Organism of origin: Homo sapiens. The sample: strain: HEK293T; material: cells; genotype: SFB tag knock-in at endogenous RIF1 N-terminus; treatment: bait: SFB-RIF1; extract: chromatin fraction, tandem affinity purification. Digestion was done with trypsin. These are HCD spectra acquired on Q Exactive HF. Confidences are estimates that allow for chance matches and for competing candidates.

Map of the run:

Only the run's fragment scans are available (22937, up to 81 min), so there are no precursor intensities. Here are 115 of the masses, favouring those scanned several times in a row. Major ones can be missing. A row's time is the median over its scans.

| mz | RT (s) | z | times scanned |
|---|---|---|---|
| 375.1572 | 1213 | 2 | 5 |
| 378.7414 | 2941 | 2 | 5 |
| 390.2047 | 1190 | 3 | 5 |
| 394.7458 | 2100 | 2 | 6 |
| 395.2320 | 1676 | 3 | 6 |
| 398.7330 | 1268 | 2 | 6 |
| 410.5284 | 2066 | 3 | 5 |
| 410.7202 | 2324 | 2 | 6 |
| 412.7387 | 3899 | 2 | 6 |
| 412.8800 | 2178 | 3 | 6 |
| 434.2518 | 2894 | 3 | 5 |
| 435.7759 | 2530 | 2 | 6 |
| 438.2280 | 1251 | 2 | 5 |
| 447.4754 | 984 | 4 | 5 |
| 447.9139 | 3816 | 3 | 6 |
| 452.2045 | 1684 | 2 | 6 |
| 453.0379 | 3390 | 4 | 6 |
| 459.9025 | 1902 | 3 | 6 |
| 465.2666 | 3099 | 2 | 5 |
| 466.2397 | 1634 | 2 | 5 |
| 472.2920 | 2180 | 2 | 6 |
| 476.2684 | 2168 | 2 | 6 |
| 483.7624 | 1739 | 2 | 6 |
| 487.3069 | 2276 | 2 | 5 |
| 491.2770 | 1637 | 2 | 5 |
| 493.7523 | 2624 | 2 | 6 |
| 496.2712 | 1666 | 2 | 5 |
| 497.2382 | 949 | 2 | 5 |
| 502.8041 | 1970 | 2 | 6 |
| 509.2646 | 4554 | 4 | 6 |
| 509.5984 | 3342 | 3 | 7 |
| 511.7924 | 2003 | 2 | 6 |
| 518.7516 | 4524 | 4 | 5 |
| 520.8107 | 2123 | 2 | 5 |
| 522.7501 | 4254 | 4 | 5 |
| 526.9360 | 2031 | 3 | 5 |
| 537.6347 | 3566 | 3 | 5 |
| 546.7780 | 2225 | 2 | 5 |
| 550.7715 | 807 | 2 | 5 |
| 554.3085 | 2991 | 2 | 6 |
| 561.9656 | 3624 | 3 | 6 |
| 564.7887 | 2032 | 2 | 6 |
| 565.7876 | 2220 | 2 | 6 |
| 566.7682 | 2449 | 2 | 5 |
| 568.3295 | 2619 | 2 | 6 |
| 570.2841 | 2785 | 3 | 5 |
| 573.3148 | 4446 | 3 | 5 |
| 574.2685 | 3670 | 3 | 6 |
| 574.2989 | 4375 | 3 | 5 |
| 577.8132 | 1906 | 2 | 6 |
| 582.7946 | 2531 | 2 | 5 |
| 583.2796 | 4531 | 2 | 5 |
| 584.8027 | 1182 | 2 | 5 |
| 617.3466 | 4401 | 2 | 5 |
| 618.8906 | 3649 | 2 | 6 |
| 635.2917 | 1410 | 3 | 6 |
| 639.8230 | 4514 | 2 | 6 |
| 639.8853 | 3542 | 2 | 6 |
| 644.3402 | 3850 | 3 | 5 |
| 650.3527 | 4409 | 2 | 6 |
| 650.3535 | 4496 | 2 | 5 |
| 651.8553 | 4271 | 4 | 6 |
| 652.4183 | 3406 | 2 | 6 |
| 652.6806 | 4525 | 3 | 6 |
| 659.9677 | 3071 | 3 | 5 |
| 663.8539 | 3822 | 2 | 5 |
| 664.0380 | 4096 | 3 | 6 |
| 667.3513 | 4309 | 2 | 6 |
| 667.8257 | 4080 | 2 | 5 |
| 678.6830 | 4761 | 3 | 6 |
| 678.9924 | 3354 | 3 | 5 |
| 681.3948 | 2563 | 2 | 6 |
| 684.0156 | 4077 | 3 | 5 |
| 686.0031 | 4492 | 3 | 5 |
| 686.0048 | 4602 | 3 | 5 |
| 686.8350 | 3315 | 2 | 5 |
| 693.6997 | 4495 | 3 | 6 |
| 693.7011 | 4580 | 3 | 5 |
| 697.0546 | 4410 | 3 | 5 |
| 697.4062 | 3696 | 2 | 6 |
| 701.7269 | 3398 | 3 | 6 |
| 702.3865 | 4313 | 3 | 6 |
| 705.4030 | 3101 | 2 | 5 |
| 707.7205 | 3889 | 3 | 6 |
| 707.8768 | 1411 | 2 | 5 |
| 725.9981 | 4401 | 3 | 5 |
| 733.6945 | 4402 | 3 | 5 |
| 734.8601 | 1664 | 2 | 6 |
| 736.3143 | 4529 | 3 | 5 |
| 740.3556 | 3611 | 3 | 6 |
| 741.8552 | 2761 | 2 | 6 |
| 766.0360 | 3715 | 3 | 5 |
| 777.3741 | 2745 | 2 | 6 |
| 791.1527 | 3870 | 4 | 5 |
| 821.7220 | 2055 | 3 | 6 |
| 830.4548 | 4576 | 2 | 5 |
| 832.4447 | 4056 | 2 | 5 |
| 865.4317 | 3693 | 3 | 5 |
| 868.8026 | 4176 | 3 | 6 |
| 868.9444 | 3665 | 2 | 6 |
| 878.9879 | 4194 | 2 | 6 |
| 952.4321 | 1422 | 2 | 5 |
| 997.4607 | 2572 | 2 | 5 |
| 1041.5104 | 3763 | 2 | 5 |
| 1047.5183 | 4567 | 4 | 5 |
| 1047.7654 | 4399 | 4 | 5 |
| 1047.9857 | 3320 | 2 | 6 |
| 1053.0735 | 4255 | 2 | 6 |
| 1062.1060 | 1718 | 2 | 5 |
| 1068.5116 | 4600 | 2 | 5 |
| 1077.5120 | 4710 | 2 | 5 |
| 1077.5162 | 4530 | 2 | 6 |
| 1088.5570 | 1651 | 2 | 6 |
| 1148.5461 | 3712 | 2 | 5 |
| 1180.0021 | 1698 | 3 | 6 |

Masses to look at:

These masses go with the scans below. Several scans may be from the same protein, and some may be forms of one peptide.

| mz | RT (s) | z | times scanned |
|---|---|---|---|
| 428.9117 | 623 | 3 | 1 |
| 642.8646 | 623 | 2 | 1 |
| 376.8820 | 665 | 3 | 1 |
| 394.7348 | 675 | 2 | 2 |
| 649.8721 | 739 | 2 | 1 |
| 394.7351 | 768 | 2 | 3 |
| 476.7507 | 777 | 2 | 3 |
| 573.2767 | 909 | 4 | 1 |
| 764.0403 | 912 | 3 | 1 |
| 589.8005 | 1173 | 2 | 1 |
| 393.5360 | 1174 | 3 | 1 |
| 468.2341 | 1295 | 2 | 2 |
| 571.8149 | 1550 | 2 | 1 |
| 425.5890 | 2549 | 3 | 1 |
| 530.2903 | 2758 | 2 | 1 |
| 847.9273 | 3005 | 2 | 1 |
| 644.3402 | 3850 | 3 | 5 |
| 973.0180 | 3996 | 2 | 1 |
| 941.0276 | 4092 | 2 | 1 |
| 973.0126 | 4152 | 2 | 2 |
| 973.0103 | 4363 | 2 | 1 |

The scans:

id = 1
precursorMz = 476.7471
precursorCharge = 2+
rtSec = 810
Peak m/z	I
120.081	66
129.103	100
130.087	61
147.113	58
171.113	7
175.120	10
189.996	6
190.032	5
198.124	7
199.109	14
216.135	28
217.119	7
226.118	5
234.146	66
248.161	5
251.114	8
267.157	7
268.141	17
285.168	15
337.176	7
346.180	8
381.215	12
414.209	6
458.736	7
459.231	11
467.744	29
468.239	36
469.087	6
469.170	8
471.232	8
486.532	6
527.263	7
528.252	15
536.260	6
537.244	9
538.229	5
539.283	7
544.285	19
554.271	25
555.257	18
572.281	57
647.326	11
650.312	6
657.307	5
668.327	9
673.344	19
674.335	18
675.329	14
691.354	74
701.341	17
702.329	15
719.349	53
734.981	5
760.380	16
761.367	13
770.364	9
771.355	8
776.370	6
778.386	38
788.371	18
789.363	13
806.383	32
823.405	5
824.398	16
Peak assignments: y1 = 147.113 | y2 = 234.146 | y3 = 381.215 | y5 = 539.283 | y6 = 668.327 | b2 = 285.168 | b3 = 414.209 | b4 = 471.232 | b5 = 572.281 | b6 = 719.349 | b7 = 806.383 | y1-H2O = 129.103 | y1-NH3 = 130.087 | y2-H2O = 216.135 | y2-NH3 = 217.119 | y6-H2O = 650.312 | b2-H2O = 267.157 | b2-NH3 = 268.141 | b5-H2O = 554.271 | b5-NH3 = 555.257 | b6-H2O = 701.341 | b6-NH3 = 702.329 | b7-H2O = 788.371 | a5 = 544.285 | a6 = 691.354 | a7 = 778.386 | precursor-H2O++ = 467.744 | precursor-NH3++ = 468.239 | Imm-F = 120.081
Likeliest peptide: QREGTFSK
Assignment confidence: 0.99
Source protein: Telomere-associated protein RIF1 (RIF1, Q5UIP0)

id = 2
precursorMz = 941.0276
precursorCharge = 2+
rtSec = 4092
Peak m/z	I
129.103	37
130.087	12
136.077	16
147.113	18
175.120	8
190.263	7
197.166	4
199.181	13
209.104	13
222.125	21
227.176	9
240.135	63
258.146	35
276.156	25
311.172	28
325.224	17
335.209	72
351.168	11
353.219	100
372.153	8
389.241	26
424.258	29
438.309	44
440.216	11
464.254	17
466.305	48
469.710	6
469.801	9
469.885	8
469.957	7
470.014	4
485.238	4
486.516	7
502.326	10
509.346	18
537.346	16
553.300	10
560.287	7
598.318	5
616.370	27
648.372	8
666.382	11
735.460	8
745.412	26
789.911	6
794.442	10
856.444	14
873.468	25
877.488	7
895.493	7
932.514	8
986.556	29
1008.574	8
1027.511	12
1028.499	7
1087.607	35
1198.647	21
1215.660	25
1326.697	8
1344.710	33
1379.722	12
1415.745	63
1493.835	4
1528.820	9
Peak assignments: y1 = 147.113 | y2 = 276.156 | y3 = 389.241 | y4 = 502.326 | y5 = 616.370 | y6 = 745.412 | y7 = 873.468 | y8 = 986.556 | y9 = 1087.607 | y10 = 1215.660 | y11 = 1344.710 | y12 = 1415.745 | y13 = 1528.820 | b2 = 240.135 | b3 = 353.219 | b4 = 466.305 | b5 = 537.346 | b6 = 666.382 | b7 = 794.442 | b8 = 895.493 | b9 = 1008.574 | b12 = 1379.722 | y1-H2O = 129.103 | y1-NH3 = 130.087 | y2-H2O = 258.146 | y7-NH3 = 856.444 | y10-NH3 = 1198.647 | y11-H2O = 1326.697 | b2-H2O = 222.125 | b3-H2O = 335.209 | b6-H2O = 648.372 | b8-H2O = 877.488 | a3 = 325.224 | a4 = 438.309 | a5 = 509.346 | precursor-NH3++ = 932.514 | internal LI-CO = 199.181 | internal LI = 227.176 | internal QEN = 372.153 | internal LQEN = 485.238
Likeliest peptide: (pyro)-QKLIAEQTLQENLIEK
Assignment confidence: 0.99
Source protein: Telomere-associated protein RIF1 (RIF1, Q5UIP0)

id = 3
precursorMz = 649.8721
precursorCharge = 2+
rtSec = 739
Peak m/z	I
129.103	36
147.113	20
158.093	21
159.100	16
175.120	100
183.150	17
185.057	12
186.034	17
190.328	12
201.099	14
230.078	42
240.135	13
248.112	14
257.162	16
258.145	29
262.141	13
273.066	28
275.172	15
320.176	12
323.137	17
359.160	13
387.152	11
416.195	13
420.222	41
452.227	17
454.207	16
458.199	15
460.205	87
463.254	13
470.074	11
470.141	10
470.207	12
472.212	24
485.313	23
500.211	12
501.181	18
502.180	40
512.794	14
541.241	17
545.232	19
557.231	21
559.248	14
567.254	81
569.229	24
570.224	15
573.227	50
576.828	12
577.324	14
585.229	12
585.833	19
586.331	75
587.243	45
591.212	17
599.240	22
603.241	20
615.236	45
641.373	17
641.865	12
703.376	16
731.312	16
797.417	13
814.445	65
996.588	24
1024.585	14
Peak assignments: nothing assigned
Likeliest peptide: unidentified

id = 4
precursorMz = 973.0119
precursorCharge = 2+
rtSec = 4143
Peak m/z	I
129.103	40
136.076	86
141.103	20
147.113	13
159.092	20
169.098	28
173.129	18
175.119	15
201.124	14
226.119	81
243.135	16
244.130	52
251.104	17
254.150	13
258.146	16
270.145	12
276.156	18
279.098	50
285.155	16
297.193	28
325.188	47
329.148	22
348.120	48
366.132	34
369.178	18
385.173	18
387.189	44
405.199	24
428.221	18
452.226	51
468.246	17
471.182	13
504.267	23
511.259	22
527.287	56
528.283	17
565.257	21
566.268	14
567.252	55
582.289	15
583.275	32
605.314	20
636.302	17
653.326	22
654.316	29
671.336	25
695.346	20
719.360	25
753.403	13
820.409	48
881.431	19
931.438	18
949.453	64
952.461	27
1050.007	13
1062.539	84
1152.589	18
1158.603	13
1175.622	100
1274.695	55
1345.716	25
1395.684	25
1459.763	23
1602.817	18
Peak assignments: y1 = 147.113 | y2 = 276.156 | y3 = 405.199 | y4 = 504.267 | y5 = 605.314 | y6 = 719.360 | y7 = 820.409 | y8 = 949.453 | y9 = 1062.539 | y10 = 1175.622 | y11 = 1274.695 | y12 = 1345.716 | y13 = 1459.763 | y14 = 1602.817 | b3 = 244.130 | b7 = 671.336 | y1-H2O = 129.103 | y2-H2O = 258.146 | y3-H2O = 387.189 | y8-H2O = 931.438 | y10-NH3 = 1158.603 | b3-H2O = 226.119 | b4-H2O = 325.188 | b5-H2O = 468.246 | b6-H2O = 582.289 | b6-NH3 = 583.275 | b7-H2O = 653.326 | b7-NH3 = 654.316 | internal TV-CO = 173.129 | internal TV = 201.124 | internal VE(me) = 243.135 | internal NAV = 285.155 | internal E(me)NA = 329.148
Likeliest peptide: AATVE(me)NAVLLETNTVEEK
Assignment confidence: 0.90
Source protein: Telomere-associated protein RIF1 (RIF1, Q5UIP0)

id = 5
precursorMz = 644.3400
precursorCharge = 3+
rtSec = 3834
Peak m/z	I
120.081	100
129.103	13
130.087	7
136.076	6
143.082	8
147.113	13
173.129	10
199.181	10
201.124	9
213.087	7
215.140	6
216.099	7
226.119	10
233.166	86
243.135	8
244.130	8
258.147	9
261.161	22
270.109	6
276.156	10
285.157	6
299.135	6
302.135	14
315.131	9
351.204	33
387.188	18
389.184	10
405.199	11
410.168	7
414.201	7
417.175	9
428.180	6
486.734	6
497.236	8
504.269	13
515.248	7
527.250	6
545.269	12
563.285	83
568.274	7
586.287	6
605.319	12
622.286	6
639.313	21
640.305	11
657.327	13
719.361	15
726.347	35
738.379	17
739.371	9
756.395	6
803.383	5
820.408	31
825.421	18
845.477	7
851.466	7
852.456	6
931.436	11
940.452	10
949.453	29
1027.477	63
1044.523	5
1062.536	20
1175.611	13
Relative to scan 4, this peptide measures about 14.01 Da lighter. The peaks in common include that scan's y3, y4, y5, y6, y7, y8, y9 and y10. Shifted by that mass: scan 4's b7 to 657.327.
Peak assignments: y1 = 147.113 | y2 = 276.156 | y3 = 405.199 | y4 = 504.269 | y5 = 605.319 | y6 = 719.361 | y7 = 820.408 | y8 = 949.453 | y9 = 1062.536 | y10 = 1175.611 | b2 = 143.082 | b3 = 244.130 | b6 = 586.287 | b7 = 657.327 | b8 = 756.395 | y1-H2O = 129.103 | y1-NH3 = 130.087 | y2-H2O = 258.147 | y3-H2O = 387.188 | y7-NH3 = 803.383 | y8-H2O = 931.436 | y9-H2O = 1044.523 | b3-H2O = 226.119 | b6-H2O = 568.274 | b7-H2O = 639.313 | b7-NH3 = 640.305 | b8-H2O = 738.379 | b8-NH3 = 739.371 | b9-H2O = 851.466 | b9-NH3 = 852.456 | internal NAV = 285.157 | internal ENA = 315.131 | internal VENA = 414.201
Likeliest peptide: AATVENAVLLETNTVEEK
Assignment confidence: 0.99
Source protein: Telomere-associated protein RIF1 (RIF1, Q5UIP0)

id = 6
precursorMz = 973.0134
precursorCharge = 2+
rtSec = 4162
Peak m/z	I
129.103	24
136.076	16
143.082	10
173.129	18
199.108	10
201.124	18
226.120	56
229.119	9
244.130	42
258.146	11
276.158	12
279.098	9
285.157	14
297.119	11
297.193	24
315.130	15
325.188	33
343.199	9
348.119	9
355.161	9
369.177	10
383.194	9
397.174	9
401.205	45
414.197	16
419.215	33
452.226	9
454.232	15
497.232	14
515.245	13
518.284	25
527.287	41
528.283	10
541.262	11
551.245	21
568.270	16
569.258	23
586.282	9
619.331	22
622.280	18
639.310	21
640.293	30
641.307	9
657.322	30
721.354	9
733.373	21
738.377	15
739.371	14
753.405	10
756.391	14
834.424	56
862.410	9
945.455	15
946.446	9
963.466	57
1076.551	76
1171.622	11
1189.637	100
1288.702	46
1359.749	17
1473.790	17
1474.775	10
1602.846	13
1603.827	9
Relative to scan 5, this peptide measures about 14.01 Da heavier. Shared peaks include that scan's b2, b3, b6, b7, b8 and y2. Moved by the same mass: that scan's y3 to 419.215, y4 to 518.284, y5 to 619.331, y6 to 733.373, y7 to 834.424.
Peak assignments: y2 = 276.158 | y3 = 419.215 | y4 = 518.284 | y5 = 619.331 | y6 = 733.373 | y7 = 834.424 | y8 = 963.466 | y9 = 1076.551 | y10 = 1189.637 | y11 = 1288.702 | y12 = 1359.749 | y13 = 1473.790 | b2 = 143.082 | b3 = 244.130 | b4 = 343.199 | b6 = 586.282 | b7 = 657.322 | b8 = 756.391 | y1-H2O = 129.103 | y2-H2O = 258.146 | y3-H2O = 401.205 | y8-H2O = 945.455 | y8-NH3 = 946.446 | y10-H2O = 1171.622 | b3-H2O = 226.120 | b4-H2O = 325.188 | b5-H2O = 454.232 | b6-H2O = 568.270 | b6-NH3 = 569.258 | b7-H2O = 639.310 | b7-NH3 = 640.293 | b8-H2O = 738.377 | b8-NH3 = 739.371 | internal TV-CO = 173.129 | internal TV = 201.124 | internal VE = 229.119 | internal NAV = 285.157 | internal ENA-H2O = 297.119 | internal ENA = 315.130 | internal VENA = 414.197
Likeliest peptide: AATVENAVLLETNTVE(me)EK
Assignment confidence: 0.90
Source protein: Telomere-associated protein RIF1 (RIF1, Q5UIP0)

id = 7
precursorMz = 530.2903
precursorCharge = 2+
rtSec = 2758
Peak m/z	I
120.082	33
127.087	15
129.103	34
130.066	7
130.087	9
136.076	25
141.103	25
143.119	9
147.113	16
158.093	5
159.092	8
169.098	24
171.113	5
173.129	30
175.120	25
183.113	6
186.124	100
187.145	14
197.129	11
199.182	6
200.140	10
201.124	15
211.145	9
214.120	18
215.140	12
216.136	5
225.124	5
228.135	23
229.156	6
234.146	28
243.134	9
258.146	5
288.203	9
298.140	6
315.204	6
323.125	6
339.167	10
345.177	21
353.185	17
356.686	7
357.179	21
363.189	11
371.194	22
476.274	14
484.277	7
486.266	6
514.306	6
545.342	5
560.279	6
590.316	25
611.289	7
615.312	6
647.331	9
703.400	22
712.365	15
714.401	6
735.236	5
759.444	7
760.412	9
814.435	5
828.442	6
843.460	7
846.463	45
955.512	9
Peak assignments: y1 = 147.113 | y2 = 234.146 | y3 = 363.189 | y4 = 476.274 | y5 = 590.316 | y6 = 703.400 | y7 = 846.463 | b2 = 214.120 | b3 = 357.179 | y1-H2O = 129.103 | y1-NH3 = 130.087 | y2-H2O = 216.136 | y3-H2O = 345.177 | y7-H2O = 828.442 | b3-H2O = 339.167 | a2 = 186.124 | internal E(me)IN-H2O = 353.185 | internal E(me)IN = 371.194 | internal E(me)INL = 484.277
Likeliest peptide: NVE(me)INLESK
Assignment confidence: 0.90
Source protein: Telomere-associated protein RIF1 (RIF1, Q5UIP0)

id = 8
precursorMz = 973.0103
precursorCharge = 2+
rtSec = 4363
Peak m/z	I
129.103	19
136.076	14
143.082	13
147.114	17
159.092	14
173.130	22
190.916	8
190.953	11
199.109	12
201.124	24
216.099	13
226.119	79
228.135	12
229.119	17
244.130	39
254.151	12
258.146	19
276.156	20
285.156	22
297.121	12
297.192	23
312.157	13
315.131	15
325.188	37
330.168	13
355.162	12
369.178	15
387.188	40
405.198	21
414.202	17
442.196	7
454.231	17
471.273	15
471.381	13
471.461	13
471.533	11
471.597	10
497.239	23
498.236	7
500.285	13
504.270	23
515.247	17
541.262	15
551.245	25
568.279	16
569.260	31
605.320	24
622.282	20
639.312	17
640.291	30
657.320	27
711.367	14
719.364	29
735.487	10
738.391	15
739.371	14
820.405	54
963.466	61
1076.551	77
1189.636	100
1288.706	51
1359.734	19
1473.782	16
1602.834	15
Same precursor as scan 4, but 4 min later. A modification may sit on another residue here, which would move the fragments between the two sites. The peaks in common include scan 4's y1, y2, y3, y4, y5, y6, y7 and y14.
Peak assignments: y1 = 147.114 | y2 = 276.156 | y3 = 405.198 | y4 = 504.270 | y5 = 605.320 | y6 = 719.364 | y7 = 820.405 | y8 = 963.466 | y9 = 1076.551 | y10 = 1189.636 | y11 = 1288.706 | y12 = 1359.734 | y13 = 1473.782 | y14 = 1602.834 | b2 = 143.082 | b3 = 244.130 | b7 = 657.320 | y1-H2O = 129.103 | y2-H2O = 258.146 | y3-H2O = 387.188 | b3-H2O = 226.119 | b4-H2O = 325.188 | b5-H2O = 454.231 | b6-H2O = 568.279 | b6-NH3 = 569.260 | b7-H2O = 639.312 | b7-NH3 = 640.291 | b8-H2O = 738.391 | b8-NH3 = 739.371 | internal TV-CO = 173.130 | internal TV = 201.124 | internal TN = 216.099 | internal VE = 229.119 | internal NAV = 285.156 | internal ENA-H2O = 297.121 | internal TVE-H2O = 312.157 | internal ENA = 315.131 | internal TVE = 330.168 | internal VENA = 414.202
Likeliest peptide: AATVENAVLLE(me)TNTVEEK
Assignment confidence: 0.90
Source protein: Telomere-associated protein RIF1 (RIF1, Q5UIP0)

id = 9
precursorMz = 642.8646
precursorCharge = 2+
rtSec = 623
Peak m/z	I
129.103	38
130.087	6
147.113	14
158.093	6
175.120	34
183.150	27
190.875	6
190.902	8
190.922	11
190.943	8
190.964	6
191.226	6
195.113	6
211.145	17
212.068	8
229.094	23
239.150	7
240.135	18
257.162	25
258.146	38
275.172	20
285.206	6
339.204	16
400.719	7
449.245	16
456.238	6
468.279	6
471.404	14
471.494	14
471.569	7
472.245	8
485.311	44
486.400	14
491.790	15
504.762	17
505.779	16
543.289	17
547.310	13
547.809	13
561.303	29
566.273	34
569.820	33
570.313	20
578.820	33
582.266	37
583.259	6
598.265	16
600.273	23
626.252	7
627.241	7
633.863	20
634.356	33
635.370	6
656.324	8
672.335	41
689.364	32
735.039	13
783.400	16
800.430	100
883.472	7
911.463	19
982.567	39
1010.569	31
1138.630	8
Peak assignments: y1 = 147.113 | y2 = 275.172 | y4 = 485.311 | b2 = 285.206 | b4 = 543.289 | b5 = 672.335 | b6 = 800.430 | b6++ = 400.719 | b7++ = 449.245 | b8 = 1010.569 | b9 = 1138.630 | b9++ = 569.820 | y1-H2O = 129.103 | y1-NH3 = 130.087 | y2-H2O = 257.162 | y2-NH3 = 258.146 | y4-NH3 = 468.279 | b6-NH3 = 783.400 | b9-NH3++ = 561.303 | a8 = 982.567 | precursor-H2O++ = 633.863 | precursor-NH3++ = 634.356 | internal PL-CO = 183.150 | internal PL = 211.145 | internal PLQ = 339.204
Likeliest peptide: RKEEEKPLQK
Assignment confidence: 0.90
Source protein: Telomere-associated protein RIF1 (RIF1, Q5UIP0)

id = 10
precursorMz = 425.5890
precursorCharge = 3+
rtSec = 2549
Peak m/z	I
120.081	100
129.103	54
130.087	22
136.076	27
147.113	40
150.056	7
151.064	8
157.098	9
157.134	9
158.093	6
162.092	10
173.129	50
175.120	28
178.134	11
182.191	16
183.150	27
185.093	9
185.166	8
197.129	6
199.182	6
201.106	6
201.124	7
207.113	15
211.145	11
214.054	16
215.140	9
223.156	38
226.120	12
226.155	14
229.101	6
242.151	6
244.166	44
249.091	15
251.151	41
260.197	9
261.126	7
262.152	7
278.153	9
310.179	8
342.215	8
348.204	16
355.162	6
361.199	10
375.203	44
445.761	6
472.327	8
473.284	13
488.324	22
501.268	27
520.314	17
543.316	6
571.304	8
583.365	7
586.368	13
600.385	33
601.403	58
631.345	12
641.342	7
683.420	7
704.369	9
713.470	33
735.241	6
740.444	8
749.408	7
Peak assignments: y1 = 147.113 | y2 = 244.166 | b2 = 211.145 | b3 = 348.204 | y1-H2O = 129.103 | y1-NH3 = 130.087 | y2-H2O = 226.155 | a2 = 183.150
Likeliest peptide: PLHIKDDVLPK
Assignment confidence: 0.45
Source protein: Telomere-associated protein RIF1 (RIF1, Q5UIP0), if the peptide is right

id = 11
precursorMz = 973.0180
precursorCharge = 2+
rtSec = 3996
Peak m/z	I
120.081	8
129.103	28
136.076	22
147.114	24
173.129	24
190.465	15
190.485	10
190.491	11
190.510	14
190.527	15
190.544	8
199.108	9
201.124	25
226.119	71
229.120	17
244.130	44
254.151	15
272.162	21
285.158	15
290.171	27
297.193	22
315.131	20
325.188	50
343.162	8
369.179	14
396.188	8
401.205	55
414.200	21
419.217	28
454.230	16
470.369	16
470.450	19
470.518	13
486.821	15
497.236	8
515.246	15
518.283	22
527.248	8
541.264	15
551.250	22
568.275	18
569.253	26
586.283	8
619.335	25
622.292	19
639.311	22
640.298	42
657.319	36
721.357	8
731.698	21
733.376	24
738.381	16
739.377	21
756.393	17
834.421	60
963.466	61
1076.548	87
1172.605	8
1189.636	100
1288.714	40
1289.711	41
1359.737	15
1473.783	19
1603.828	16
Same precursor as scan 6, but 3 min earlier. A modification may sit on another residue here, which would move the fragments between the two sites. Shared peaks include scan 6's y6, y7, y8, y9, y10, y11, y12 and y13.
Peak assignments: y1 = 147.114 | y2 = 290.171 | y3 = 419.217 | y4 = 518.283 | y5 = 619.335 | y6 = 733.376 | y7 = 834.421 | y8 = 963.466 | y9 = 1076.548 | y10 = 1189.636 | y11 = 1288.714 | y12 = 1359.737 | y13 = 1473.783 | b3 = 244.130 | b6 = 586.283 | b7 = 657.319 | b8 = 756.393 | y1-H2O = 129.103 | y2-H2O = 272.162 | y3-H2O = 401.205 | y10-NH3 = 1172.605 | b3-H2O = 226.119 | b4-H2O = 325.188 | b5-H2O = 454.230 | b6-H2O = 568.275 | b6-NH3 = 569.253 | b7-H2O = 639.311 | b7-NH3 = 640.298 | b8-H2O = 738.381 | internal TV-CO = 173.129 | internal TV = 201.124 | internal VE = 229.120 | internal NAV = 285.158 | internal ENA = 315.131 | internal VEN = 343.162 | internal VENA = 414.200 | y11 iso1 = 1289.711
Likeliest peptide: AATVENAVLLETNTVEE(me)K
Assignment confidence: 0.90
Source protein: Telomere-associated protein RIF1 (RIF1, Q5UIP0)

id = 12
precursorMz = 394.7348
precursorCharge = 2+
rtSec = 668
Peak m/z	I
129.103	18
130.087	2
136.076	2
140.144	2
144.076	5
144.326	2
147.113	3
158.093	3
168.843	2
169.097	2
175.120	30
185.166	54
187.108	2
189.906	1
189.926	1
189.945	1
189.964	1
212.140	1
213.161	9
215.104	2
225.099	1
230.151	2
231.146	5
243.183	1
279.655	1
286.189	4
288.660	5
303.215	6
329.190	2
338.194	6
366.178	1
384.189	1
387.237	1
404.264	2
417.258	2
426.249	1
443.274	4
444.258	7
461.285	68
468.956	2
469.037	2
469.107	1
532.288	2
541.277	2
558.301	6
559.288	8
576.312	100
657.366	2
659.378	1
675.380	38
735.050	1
Peak assignments: y1 = 175.120 | y2 = 303.215 | y3 = 404.264 | y4 = 461.285 | y4++ = 231.146 | y5 = 576.312 | y5++ = 288.660 | y6 = 675.380 | y6++ = 338.194 | b2 = 213.161 | y1-NH3 = 158.093 | y2-NH3 = 286.189 | y3-NH3 = 387.237 | y4-H2O = 443.274 | y4-NH3 = 444.258 | y5-H2O = 558.301 | y5-NH3 = 559.288 | y5-H2O++ = 279.655 | y6-H2O = 657.366 | y6-H2O++ = 329.190 | a2 = 185.166 | internal VN(deam)-CO = 187.108 | internal TK-H2O = 212.140 | internal VN(deam) = 215.104 | internal TK = 230.151
Likeliest peptide: IVN(deam)GTKR
Assignment confidence: 0.99
Source protein: Telomere-associated protein RIF1 (RIF1, Q5UIP0)

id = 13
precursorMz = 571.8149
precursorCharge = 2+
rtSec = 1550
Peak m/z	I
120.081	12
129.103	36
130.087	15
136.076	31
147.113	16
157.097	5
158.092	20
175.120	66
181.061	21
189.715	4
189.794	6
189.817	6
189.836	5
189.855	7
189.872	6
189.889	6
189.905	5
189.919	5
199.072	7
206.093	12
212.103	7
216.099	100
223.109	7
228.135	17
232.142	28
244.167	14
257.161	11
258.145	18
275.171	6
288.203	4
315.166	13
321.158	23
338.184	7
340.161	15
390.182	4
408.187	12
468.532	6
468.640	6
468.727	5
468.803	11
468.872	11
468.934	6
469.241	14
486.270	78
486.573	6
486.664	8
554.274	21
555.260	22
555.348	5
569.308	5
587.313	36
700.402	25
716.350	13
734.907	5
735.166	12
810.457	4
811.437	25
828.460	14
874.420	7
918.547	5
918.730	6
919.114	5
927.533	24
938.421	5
Peak assignments: y1 = 147.113 | y2 = 275.171 | y4 = 486.270 | y5 = 587.313 | y6 = 700.402 | y7 = 828.460 | y8 = 927.533 | b2 = 216.099 | b3 = 315.166 | y1-H2O = 129.103 | y1-NH3 = 130.087 | y2-H2O = 257.161 | y2-NH3 = 258.145 | y4-NH3 = 469.241 | y5-H2O = 569.308 | y7-H2O = 810.457 | y7-NH3 = 811.437 | b2-NH3 = 199.072 | internal PN = 212.103 | internal QV = 228.135 | internal PNQ = 340.161
Likeliest peptide: SQVQITPNQK
Assignment confidence: 0.99
Source protein: Telomere-associated protein RIF1 (RIF1, Q5UIP0)

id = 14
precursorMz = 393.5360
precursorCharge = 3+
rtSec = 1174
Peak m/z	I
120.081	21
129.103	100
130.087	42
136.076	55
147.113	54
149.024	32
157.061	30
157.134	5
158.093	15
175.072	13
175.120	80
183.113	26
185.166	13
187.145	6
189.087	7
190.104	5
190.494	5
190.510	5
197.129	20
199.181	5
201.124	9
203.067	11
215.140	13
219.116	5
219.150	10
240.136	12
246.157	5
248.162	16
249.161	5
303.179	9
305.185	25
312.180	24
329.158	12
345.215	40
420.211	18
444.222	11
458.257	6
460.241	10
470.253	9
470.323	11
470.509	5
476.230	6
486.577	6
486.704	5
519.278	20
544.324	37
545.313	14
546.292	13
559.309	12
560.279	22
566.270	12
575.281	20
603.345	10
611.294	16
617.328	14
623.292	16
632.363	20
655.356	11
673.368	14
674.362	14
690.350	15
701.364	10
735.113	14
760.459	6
Peak assignments: y1 = 147.113 | y2 = 248.162 | y3 = 305.185 | y4 = 420.211 | y5 = 519.278 | y6 = 632.363 | y7 = 760.459 | b2 = 203.067 | y1-H2O = 129.103 | y1-NH3 = 130.087 | a2 = 175.072
Likeliest peptide: SDSEKIVN(deam)GTK
Assignment confidence: 0.99
Source protein: Telomere-associated protein RIF1 (RIF1, Q5UIP0)

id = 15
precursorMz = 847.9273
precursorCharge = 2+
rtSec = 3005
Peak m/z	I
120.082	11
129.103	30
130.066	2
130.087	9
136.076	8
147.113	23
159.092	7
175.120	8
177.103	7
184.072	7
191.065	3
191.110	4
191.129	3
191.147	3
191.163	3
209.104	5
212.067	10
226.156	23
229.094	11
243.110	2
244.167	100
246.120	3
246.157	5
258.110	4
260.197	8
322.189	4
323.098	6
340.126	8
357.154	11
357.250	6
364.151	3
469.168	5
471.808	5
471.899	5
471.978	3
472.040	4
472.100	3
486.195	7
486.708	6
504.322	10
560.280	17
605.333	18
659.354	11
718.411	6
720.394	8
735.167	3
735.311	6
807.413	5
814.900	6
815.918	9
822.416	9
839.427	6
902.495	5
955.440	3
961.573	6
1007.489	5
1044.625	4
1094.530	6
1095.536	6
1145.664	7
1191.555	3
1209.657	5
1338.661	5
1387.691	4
Peak assignments: y1 = 147.113 | y2 = 244.167 | y3 = 357.250 | y4 = 504.322 | y6 = 720.394 | y8 = 961.573 | y10 = 1209.657 | y10++ = 605.333 | b2 = 229.094 | b3 = 357.154 | b4 = 486.195 | y1-H2O = 129.103 | y1-NH3 = 130.087 | y2-H2O = 226.156 | y10-CH4SO = 1145.664 | b2-NH3 = 212.067 | b3-NH3 = 340.126 | b4-NH3 = 469.168 | b12-CH4SO = 1387.691 | internal NQ = 243.110 | internal QE = 258.110 | internal TDF = 364.151 | Imm-F = 120.082
Likeliest peptide: NNQETM(ox)IKTDFLPK
Assignment confidence: 0.99
Source protein: Telomere-associated protein RIF1 (RIF1, Q5UIP0)

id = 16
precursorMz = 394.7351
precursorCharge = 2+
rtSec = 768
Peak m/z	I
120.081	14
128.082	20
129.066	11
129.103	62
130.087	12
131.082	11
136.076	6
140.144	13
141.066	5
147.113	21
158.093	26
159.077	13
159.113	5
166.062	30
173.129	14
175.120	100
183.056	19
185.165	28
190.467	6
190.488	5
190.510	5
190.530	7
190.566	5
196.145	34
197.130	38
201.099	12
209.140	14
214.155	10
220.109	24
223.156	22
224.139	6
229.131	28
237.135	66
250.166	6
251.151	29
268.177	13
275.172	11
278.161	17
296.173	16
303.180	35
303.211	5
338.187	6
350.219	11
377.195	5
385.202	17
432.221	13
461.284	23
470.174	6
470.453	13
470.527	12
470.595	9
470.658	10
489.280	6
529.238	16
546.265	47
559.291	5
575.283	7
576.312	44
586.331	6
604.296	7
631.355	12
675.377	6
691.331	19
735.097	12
The same precursor as scan 12, but 2 min later. Recurring here: that scan's y1, y2, y4, y5, y6 and y6++.
Peak assignments: y1 = 175.120 | y2 = 303.211 | y4 = 461.284 | y5 = 576.312 | y6 = 675.377 | y6++ = 338.187 | b4 = 385.202 | y1-NH3 = 158.093 | y5-NH3 = 559.291 | a2 = 185.165
Likeliest peptide: IVN(deam)GTKR
Assignment confidence: 0.99
Source protein: Telomere-associated protein RIF1 (RIF1, Q5UIP0)

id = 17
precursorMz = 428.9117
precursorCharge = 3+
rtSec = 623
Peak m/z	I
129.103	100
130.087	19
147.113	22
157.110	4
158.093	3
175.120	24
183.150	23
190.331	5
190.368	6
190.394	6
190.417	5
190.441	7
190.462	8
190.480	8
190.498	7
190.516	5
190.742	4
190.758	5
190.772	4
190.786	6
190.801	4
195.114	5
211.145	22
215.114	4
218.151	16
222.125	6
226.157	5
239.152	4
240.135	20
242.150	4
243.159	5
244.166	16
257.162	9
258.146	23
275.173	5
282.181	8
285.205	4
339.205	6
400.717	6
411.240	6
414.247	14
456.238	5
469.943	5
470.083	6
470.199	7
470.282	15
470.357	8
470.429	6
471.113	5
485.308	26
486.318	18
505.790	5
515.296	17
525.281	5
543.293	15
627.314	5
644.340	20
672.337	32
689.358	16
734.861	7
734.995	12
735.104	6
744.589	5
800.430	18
The same neutral mass as scan 9, in a different charge state and at about the same time. Shared peaks include that scan's b2, b4, b5, b6, b6++, y1, y2 and y4.
Peak assignments: y1 = 147.113 | y2 = 275.173 | y4 = 485.308 | y4++ = 243.159 | b2 = 285.205 | b3 = 414.247 | b4 = 543.293 | b5 = 672.337 | b6 = 800.430 | b6++ = 400.717 | b8++ = 505.790 | y1-H2O = 129.103 | y1-NH3 = 130.087 | y2-H2O = 257.162 | y2-NH3 = 258.146 | b4-H2O = 525.281 | a4 = 515.296 | a5 = 644.340 | internal PLQ = 339.205
Likeliest peptide: RKEEEKPLQK
Assignment confidence: 0.90
Source protein: Telomere-associated protein RIF1 (RIF1, Q5UIP0)

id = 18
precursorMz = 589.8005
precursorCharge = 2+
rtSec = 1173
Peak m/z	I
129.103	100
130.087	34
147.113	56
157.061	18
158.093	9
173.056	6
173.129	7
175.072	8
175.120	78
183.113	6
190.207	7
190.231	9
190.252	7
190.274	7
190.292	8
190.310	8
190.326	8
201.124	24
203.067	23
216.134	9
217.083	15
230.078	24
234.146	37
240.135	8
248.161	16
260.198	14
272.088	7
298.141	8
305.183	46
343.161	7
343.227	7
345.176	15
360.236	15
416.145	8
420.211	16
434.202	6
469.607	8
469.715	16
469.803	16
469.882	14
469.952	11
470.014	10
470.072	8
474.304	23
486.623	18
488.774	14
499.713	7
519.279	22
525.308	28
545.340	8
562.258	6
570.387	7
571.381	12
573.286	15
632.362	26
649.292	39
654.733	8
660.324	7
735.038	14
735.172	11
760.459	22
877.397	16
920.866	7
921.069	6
The same neutral mass as scan 14, in a different charge state and at about the same time. Shared peaks include that scan's b2, y1, y2, y3, y4, y5, y6 and y7.
Peak assignments: y1 = 147.113 | y2 = 248.161 | y3 = 305.183 | y4 = 420.211 | y5 = 519.279 | y6 = 632.362 | y7 = 760.459 | y9++ = 488.774 | b2 = 203.067 | b6 = 660.324 | y1-H2O = 129.103 | y1-NH3 = 130.087 | b3-H2O = 272.088 | a2 = 175.072 | internal SEK = 345.176
Likeliest peptide: SDSEKIVN(deam)GTK
Assignment confidence: 0.99
Source protein: Telomere-associated protein RIF1 (RIF1, Q5UIP0)

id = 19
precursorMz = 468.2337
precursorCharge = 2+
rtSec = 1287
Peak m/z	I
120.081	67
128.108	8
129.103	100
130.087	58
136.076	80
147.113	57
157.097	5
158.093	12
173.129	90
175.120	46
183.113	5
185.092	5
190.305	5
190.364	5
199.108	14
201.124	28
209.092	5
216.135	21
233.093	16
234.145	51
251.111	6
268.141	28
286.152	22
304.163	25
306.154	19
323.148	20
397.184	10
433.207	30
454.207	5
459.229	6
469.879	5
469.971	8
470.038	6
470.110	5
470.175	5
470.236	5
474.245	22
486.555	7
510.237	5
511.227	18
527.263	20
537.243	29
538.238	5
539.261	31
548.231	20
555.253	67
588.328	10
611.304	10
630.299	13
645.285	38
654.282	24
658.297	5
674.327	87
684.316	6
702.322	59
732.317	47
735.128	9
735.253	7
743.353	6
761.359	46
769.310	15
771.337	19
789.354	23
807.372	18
Compared with scan 1, this peptide measures about 17.03 Da lighter. The peaks in common include scan 1's y1 and y2. Moved by the same mass: scan 1's b2 to 268.141, b3 to 397.184, b4 to 454.207, b5 to 555.253, b6 to 702.322.
Peak assignments: y1 = 147.113 | y2 = 234.145 | b2 = 268.141 | b3 = 397.184 | b4 = 454.207 | b5 = 555.253 | b6 = 702.322 | b7 = 789.354 | y1-H2O = 129.103 | y1-NH3 = 130.087 | y2-H2O = 216.135 | b2-NH3 = 251.111 | b5-H2O = 537.243 | b6-H2O = 684.316 | b7-H2O = 771.337 | a6 = 674.327 | a7 = 761.359 | precursor-H2O++ = 459.229 | Imm-F = 120.081
Likeliest peptide: (pyro)-QREGTFSK
Assignment confidence: 0.99
Source protein: Telomere-associated protein RIF1 (RIF1, Q5UIP0)
Probably mixed in: SLSPDEER, charge 2, m/z 466.72; its peaks: y1 = 175.120 | b2 = 201.124 | y2 = 304.163 | y3 = 433.207 | y4 = 548.231 | y5 = 645.285 | y6 = 732.317

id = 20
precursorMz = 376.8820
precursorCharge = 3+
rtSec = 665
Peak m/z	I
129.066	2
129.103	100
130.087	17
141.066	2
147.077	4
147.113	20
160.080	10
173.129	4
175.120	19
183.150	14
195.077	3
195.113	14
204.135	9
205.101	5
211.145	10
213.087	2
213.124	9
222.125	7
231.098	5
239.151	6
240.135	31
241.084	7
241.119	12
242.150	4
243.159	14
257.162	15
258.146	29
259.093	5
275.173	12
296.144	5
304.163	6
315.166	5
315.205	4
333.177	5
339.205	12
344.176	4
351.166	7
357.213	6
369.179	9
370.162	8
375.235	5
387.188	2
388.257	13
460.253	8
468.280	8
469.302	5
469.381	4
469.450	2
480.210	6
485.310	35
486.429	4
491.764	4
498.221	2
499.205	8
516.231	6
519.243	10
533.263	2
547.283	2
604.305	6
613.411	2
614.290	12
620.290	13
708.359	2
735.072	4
Against scan 17, this peptide measures about 156.09 Da lighter. Shared peaks include that scan's y1, y2, y4 and y4++.
Peak assignments: y1 = 147.113 | y2 = 275.173 | y3 = 388.257 | y4 = 485.310 | y4++ = 243.159 | y5 = 613.411 | b2 = 258.146 | b3 = 387.188 | b4 = 516.231 | b8++ = 491.764 | y1-H2O = 129.103 | y1-NH3 = 130.087 | y2-H2O = 257.162 | y4-NH3 = 468.280 | b2-H2O = 240.135 | b2-NH3 = 241.119 | b3-H2O = 369.179 | b3-NH3 = 370.162 | b4-H2O = 498.221 | b4-NH3 = 499.205 | internal PLQ = 339.205
Likeliest peptide: KEEEKPLQK
Assignment confidence: 0.99
Source protein: Telomere-associated protein RIF1 (RIF1, Q5UIP0)

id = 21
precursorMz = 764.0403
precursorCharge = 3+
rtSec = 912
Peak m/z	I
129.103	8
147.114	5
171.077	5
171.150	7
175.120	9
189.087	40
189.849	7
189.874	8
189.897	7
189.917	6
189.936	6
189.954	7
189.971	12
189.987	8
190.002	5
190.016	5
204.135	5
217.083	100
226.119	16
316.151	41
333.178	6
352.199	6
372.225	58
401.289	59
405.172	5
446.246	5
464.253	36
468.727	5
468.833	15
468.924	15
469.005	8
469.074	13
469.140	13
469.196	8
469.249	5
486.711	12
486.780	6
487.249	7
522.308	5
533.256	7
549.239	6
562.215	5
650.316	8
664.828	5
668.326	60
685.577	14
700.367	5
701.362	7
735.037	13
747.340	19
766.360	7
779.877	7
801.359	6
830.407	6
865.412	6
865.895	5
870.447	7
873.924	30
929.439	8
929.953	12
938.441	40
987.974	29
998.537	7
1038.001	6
Peak assignments: y1 = 147.114 | y7 = 870.447 | y8 = 998.537 | y11++ = 664.828 | y13++ = 779.877 | y14++ = 830.407 | y15++ = 873.924 | y16++ = 938.441 | y17++ = 987.974 | b2 = 217.083 | b3 = 316.151 | y1-H2O = 129.103 | y15-NH3++ = 865.412 | y16-H2O++ = 929.439 | a2 = 189.087
Likeliest peptide: SEVVESTTESQDKENSHQKK
Assignment confidence: 0.90
Source protein: Telomere-associated protein RIF1 (RIF1, Q5UIP0)

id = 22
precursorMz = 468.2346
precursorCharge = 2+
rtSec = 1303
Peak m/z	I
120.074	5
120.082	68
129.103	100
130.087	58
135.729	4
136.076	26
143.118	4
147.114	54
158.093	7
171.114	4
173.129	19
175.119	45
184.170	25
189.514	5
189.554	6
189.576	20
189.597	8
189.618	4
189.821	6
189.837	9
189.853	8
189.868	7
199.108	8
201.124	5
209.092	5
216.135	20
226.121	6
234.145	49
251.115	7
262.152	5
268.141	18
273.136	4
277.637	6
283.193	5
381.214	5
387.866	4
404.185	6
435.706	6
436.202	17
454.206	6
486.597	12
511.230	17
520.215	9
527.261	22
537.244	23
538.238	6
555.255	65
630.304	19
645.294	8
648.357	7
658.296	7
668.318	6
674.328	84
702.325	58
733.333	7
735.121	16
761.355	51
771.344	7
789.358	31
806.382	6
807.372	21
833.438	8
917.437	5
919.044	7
Same precursor as scan 19 and at about the same time. The peaks in common include that scan's b2, b4, b5, b6, b7, y1 and y2.
Peak assignments: y1 = 147.114 | y2 = 234.145 | y3 = 381.214 | b2 = 268.141 | b4 = 454.206 | b5 = 555.255 | b6 = 702.325 | b7 = 789.358 | y1-H2O = 129.103 | y1-NH3 = 130.087 | y2-H2O = 216.135 | b2-NH3 = 251.115 | b5-H2O = 537.244 | b7-H2O = 771.344 | a5 = 527.261 | a6 = 674.328 | a7 = 761.355 | Imm-F = 120.082
Likeliest peptide: (pyro)-QREGTFSK
Assignment confidence: 0.99
Source protein: Telomere-associated protein RIF1 (RIF1, Q5UIP0)

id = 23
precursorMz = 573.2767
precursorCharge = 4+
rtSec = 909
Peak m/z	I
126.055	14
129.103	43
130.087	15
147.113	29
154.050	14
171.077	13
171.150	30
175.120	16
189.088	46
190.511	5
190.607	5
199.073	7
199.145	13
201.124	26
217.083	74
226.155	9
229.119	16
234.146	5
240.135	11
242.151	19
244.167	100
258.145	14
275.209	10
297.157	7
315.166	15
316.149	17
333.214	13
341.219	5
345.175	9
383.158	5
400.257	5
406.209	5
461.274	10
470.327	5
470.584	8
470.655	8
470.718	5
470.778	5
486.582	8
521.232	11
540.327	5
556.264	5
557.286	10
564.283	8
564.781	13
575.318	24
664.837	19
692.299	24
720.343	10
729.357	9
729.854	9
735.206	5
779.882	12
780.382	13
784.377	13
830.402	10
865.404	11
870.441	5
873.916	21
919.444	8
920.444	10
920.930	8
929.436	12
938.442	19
The same neutral mass as scan 21, in a different charge state and at about the same time. Recurring here: scan 21's b3, y1, y7, y11++, y13++, y14++, y15++ and y16++.
Peak assignments: y1 = 147.113 | y2 = 275.209 | y4 = 540.327 | y7 = 870.441 | y9++ = 557.286 | y11++ = 664.837 | y12++ = 729.357 | y13++ = 779.882 | y14++ = 830.402 | y15++ = 873.916 | y16++ = 938.442 | b2 = 217.083 | b3 = 316.149 | y1-H2O = 129.103 | y1-NH3 = 130.087 | y12-H2O++ = 720.343 | y15-NH3++ = 865.404 | y16-H2O++ = 929.436 | b2-H2O = 199.073 | a2 = 189.088 | y12++ iso1 = 729.854 | y13++ iso1 = 780.382
Likeliest peptide: SEVVESTTESQDKENSHQKK
Assignment confidence: 0.99
Source protein: Telomere-associated protein RIF1 (RIF1, Q5UIP0)

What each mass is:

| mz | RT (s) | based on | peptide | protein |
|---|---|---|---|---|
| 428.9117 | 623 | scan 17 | RKEEEKPLQK | RIF1 |
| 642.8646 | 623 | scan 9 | RKEEEKPLQK | RIF1 |
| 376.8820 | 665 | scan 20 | KEEEKPLQK | RIF1 |
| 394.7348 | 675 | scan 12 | IVN(deam)GTKR | RIF1 |
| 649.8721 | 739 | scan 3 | no label | - |
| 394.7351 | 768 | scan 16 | IVN(deam)GTKR | RIF1 |
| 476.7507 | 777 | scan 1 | QREGTFSK | RIF1 |
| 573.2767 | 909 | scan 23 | SEVVESTTESQDKENSHQKK | RIF1 |
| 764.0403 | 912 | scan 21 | SEVVESTTESQDKENSHQKK | RIF1 |
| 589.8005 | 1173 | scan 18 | SDSEKIVN(deam)GTK | RIF1 |
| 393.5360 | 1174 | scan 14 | SDSEKIVN(deam)GTK | RIF1 |
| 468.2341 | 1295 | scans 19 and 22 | (pyro)-QREGTFSK | RIF1 |
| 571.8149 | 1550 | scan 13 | SQVQITPNQK | RIF1 |
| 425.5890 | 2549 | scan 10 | PLHIKDDVLPK (only a guess) | RIF1, if the peptide is right |
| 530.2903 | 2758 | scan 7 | NVE(me)INLESK | RIF1 |
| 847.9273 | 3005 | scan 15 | NNQETM(ox)IKTDFLPK | RIF1 |
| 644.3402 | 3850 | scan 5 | AATVENAVLLETNTVEEK | RIF1 |
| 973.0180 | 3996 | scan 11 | AATVENAVLLETNTVEE(me)K | RIF1 |
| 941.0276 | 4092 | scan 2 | (pyro)-QKLIAEQTLQENLIEK | RIF1 |
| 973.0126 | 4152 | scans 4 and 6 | AATVE(me)NAVLLETNTVEEK | RIF1 |
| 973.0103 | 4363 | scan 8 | AATVENAVLLE(me)TNTVEEK | RIF1 |

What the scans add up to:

- Scans 1, 2, 4, 5, 6, 7, 8, 9, 11, 12, 13, 14, 15, 16, 17, 18, 19, 20, 21, 22 and 23: 11 peptides of Telomere-associated protein RIF1 (RIF1, Q5UIP0). These scans cover residues 1251-1264, 1267-1286, 1359-1385, 1403-1412, 1422-1441, 1444-1453 and 1466-1481 of its 2472 residues. Scan 10 may belong here too.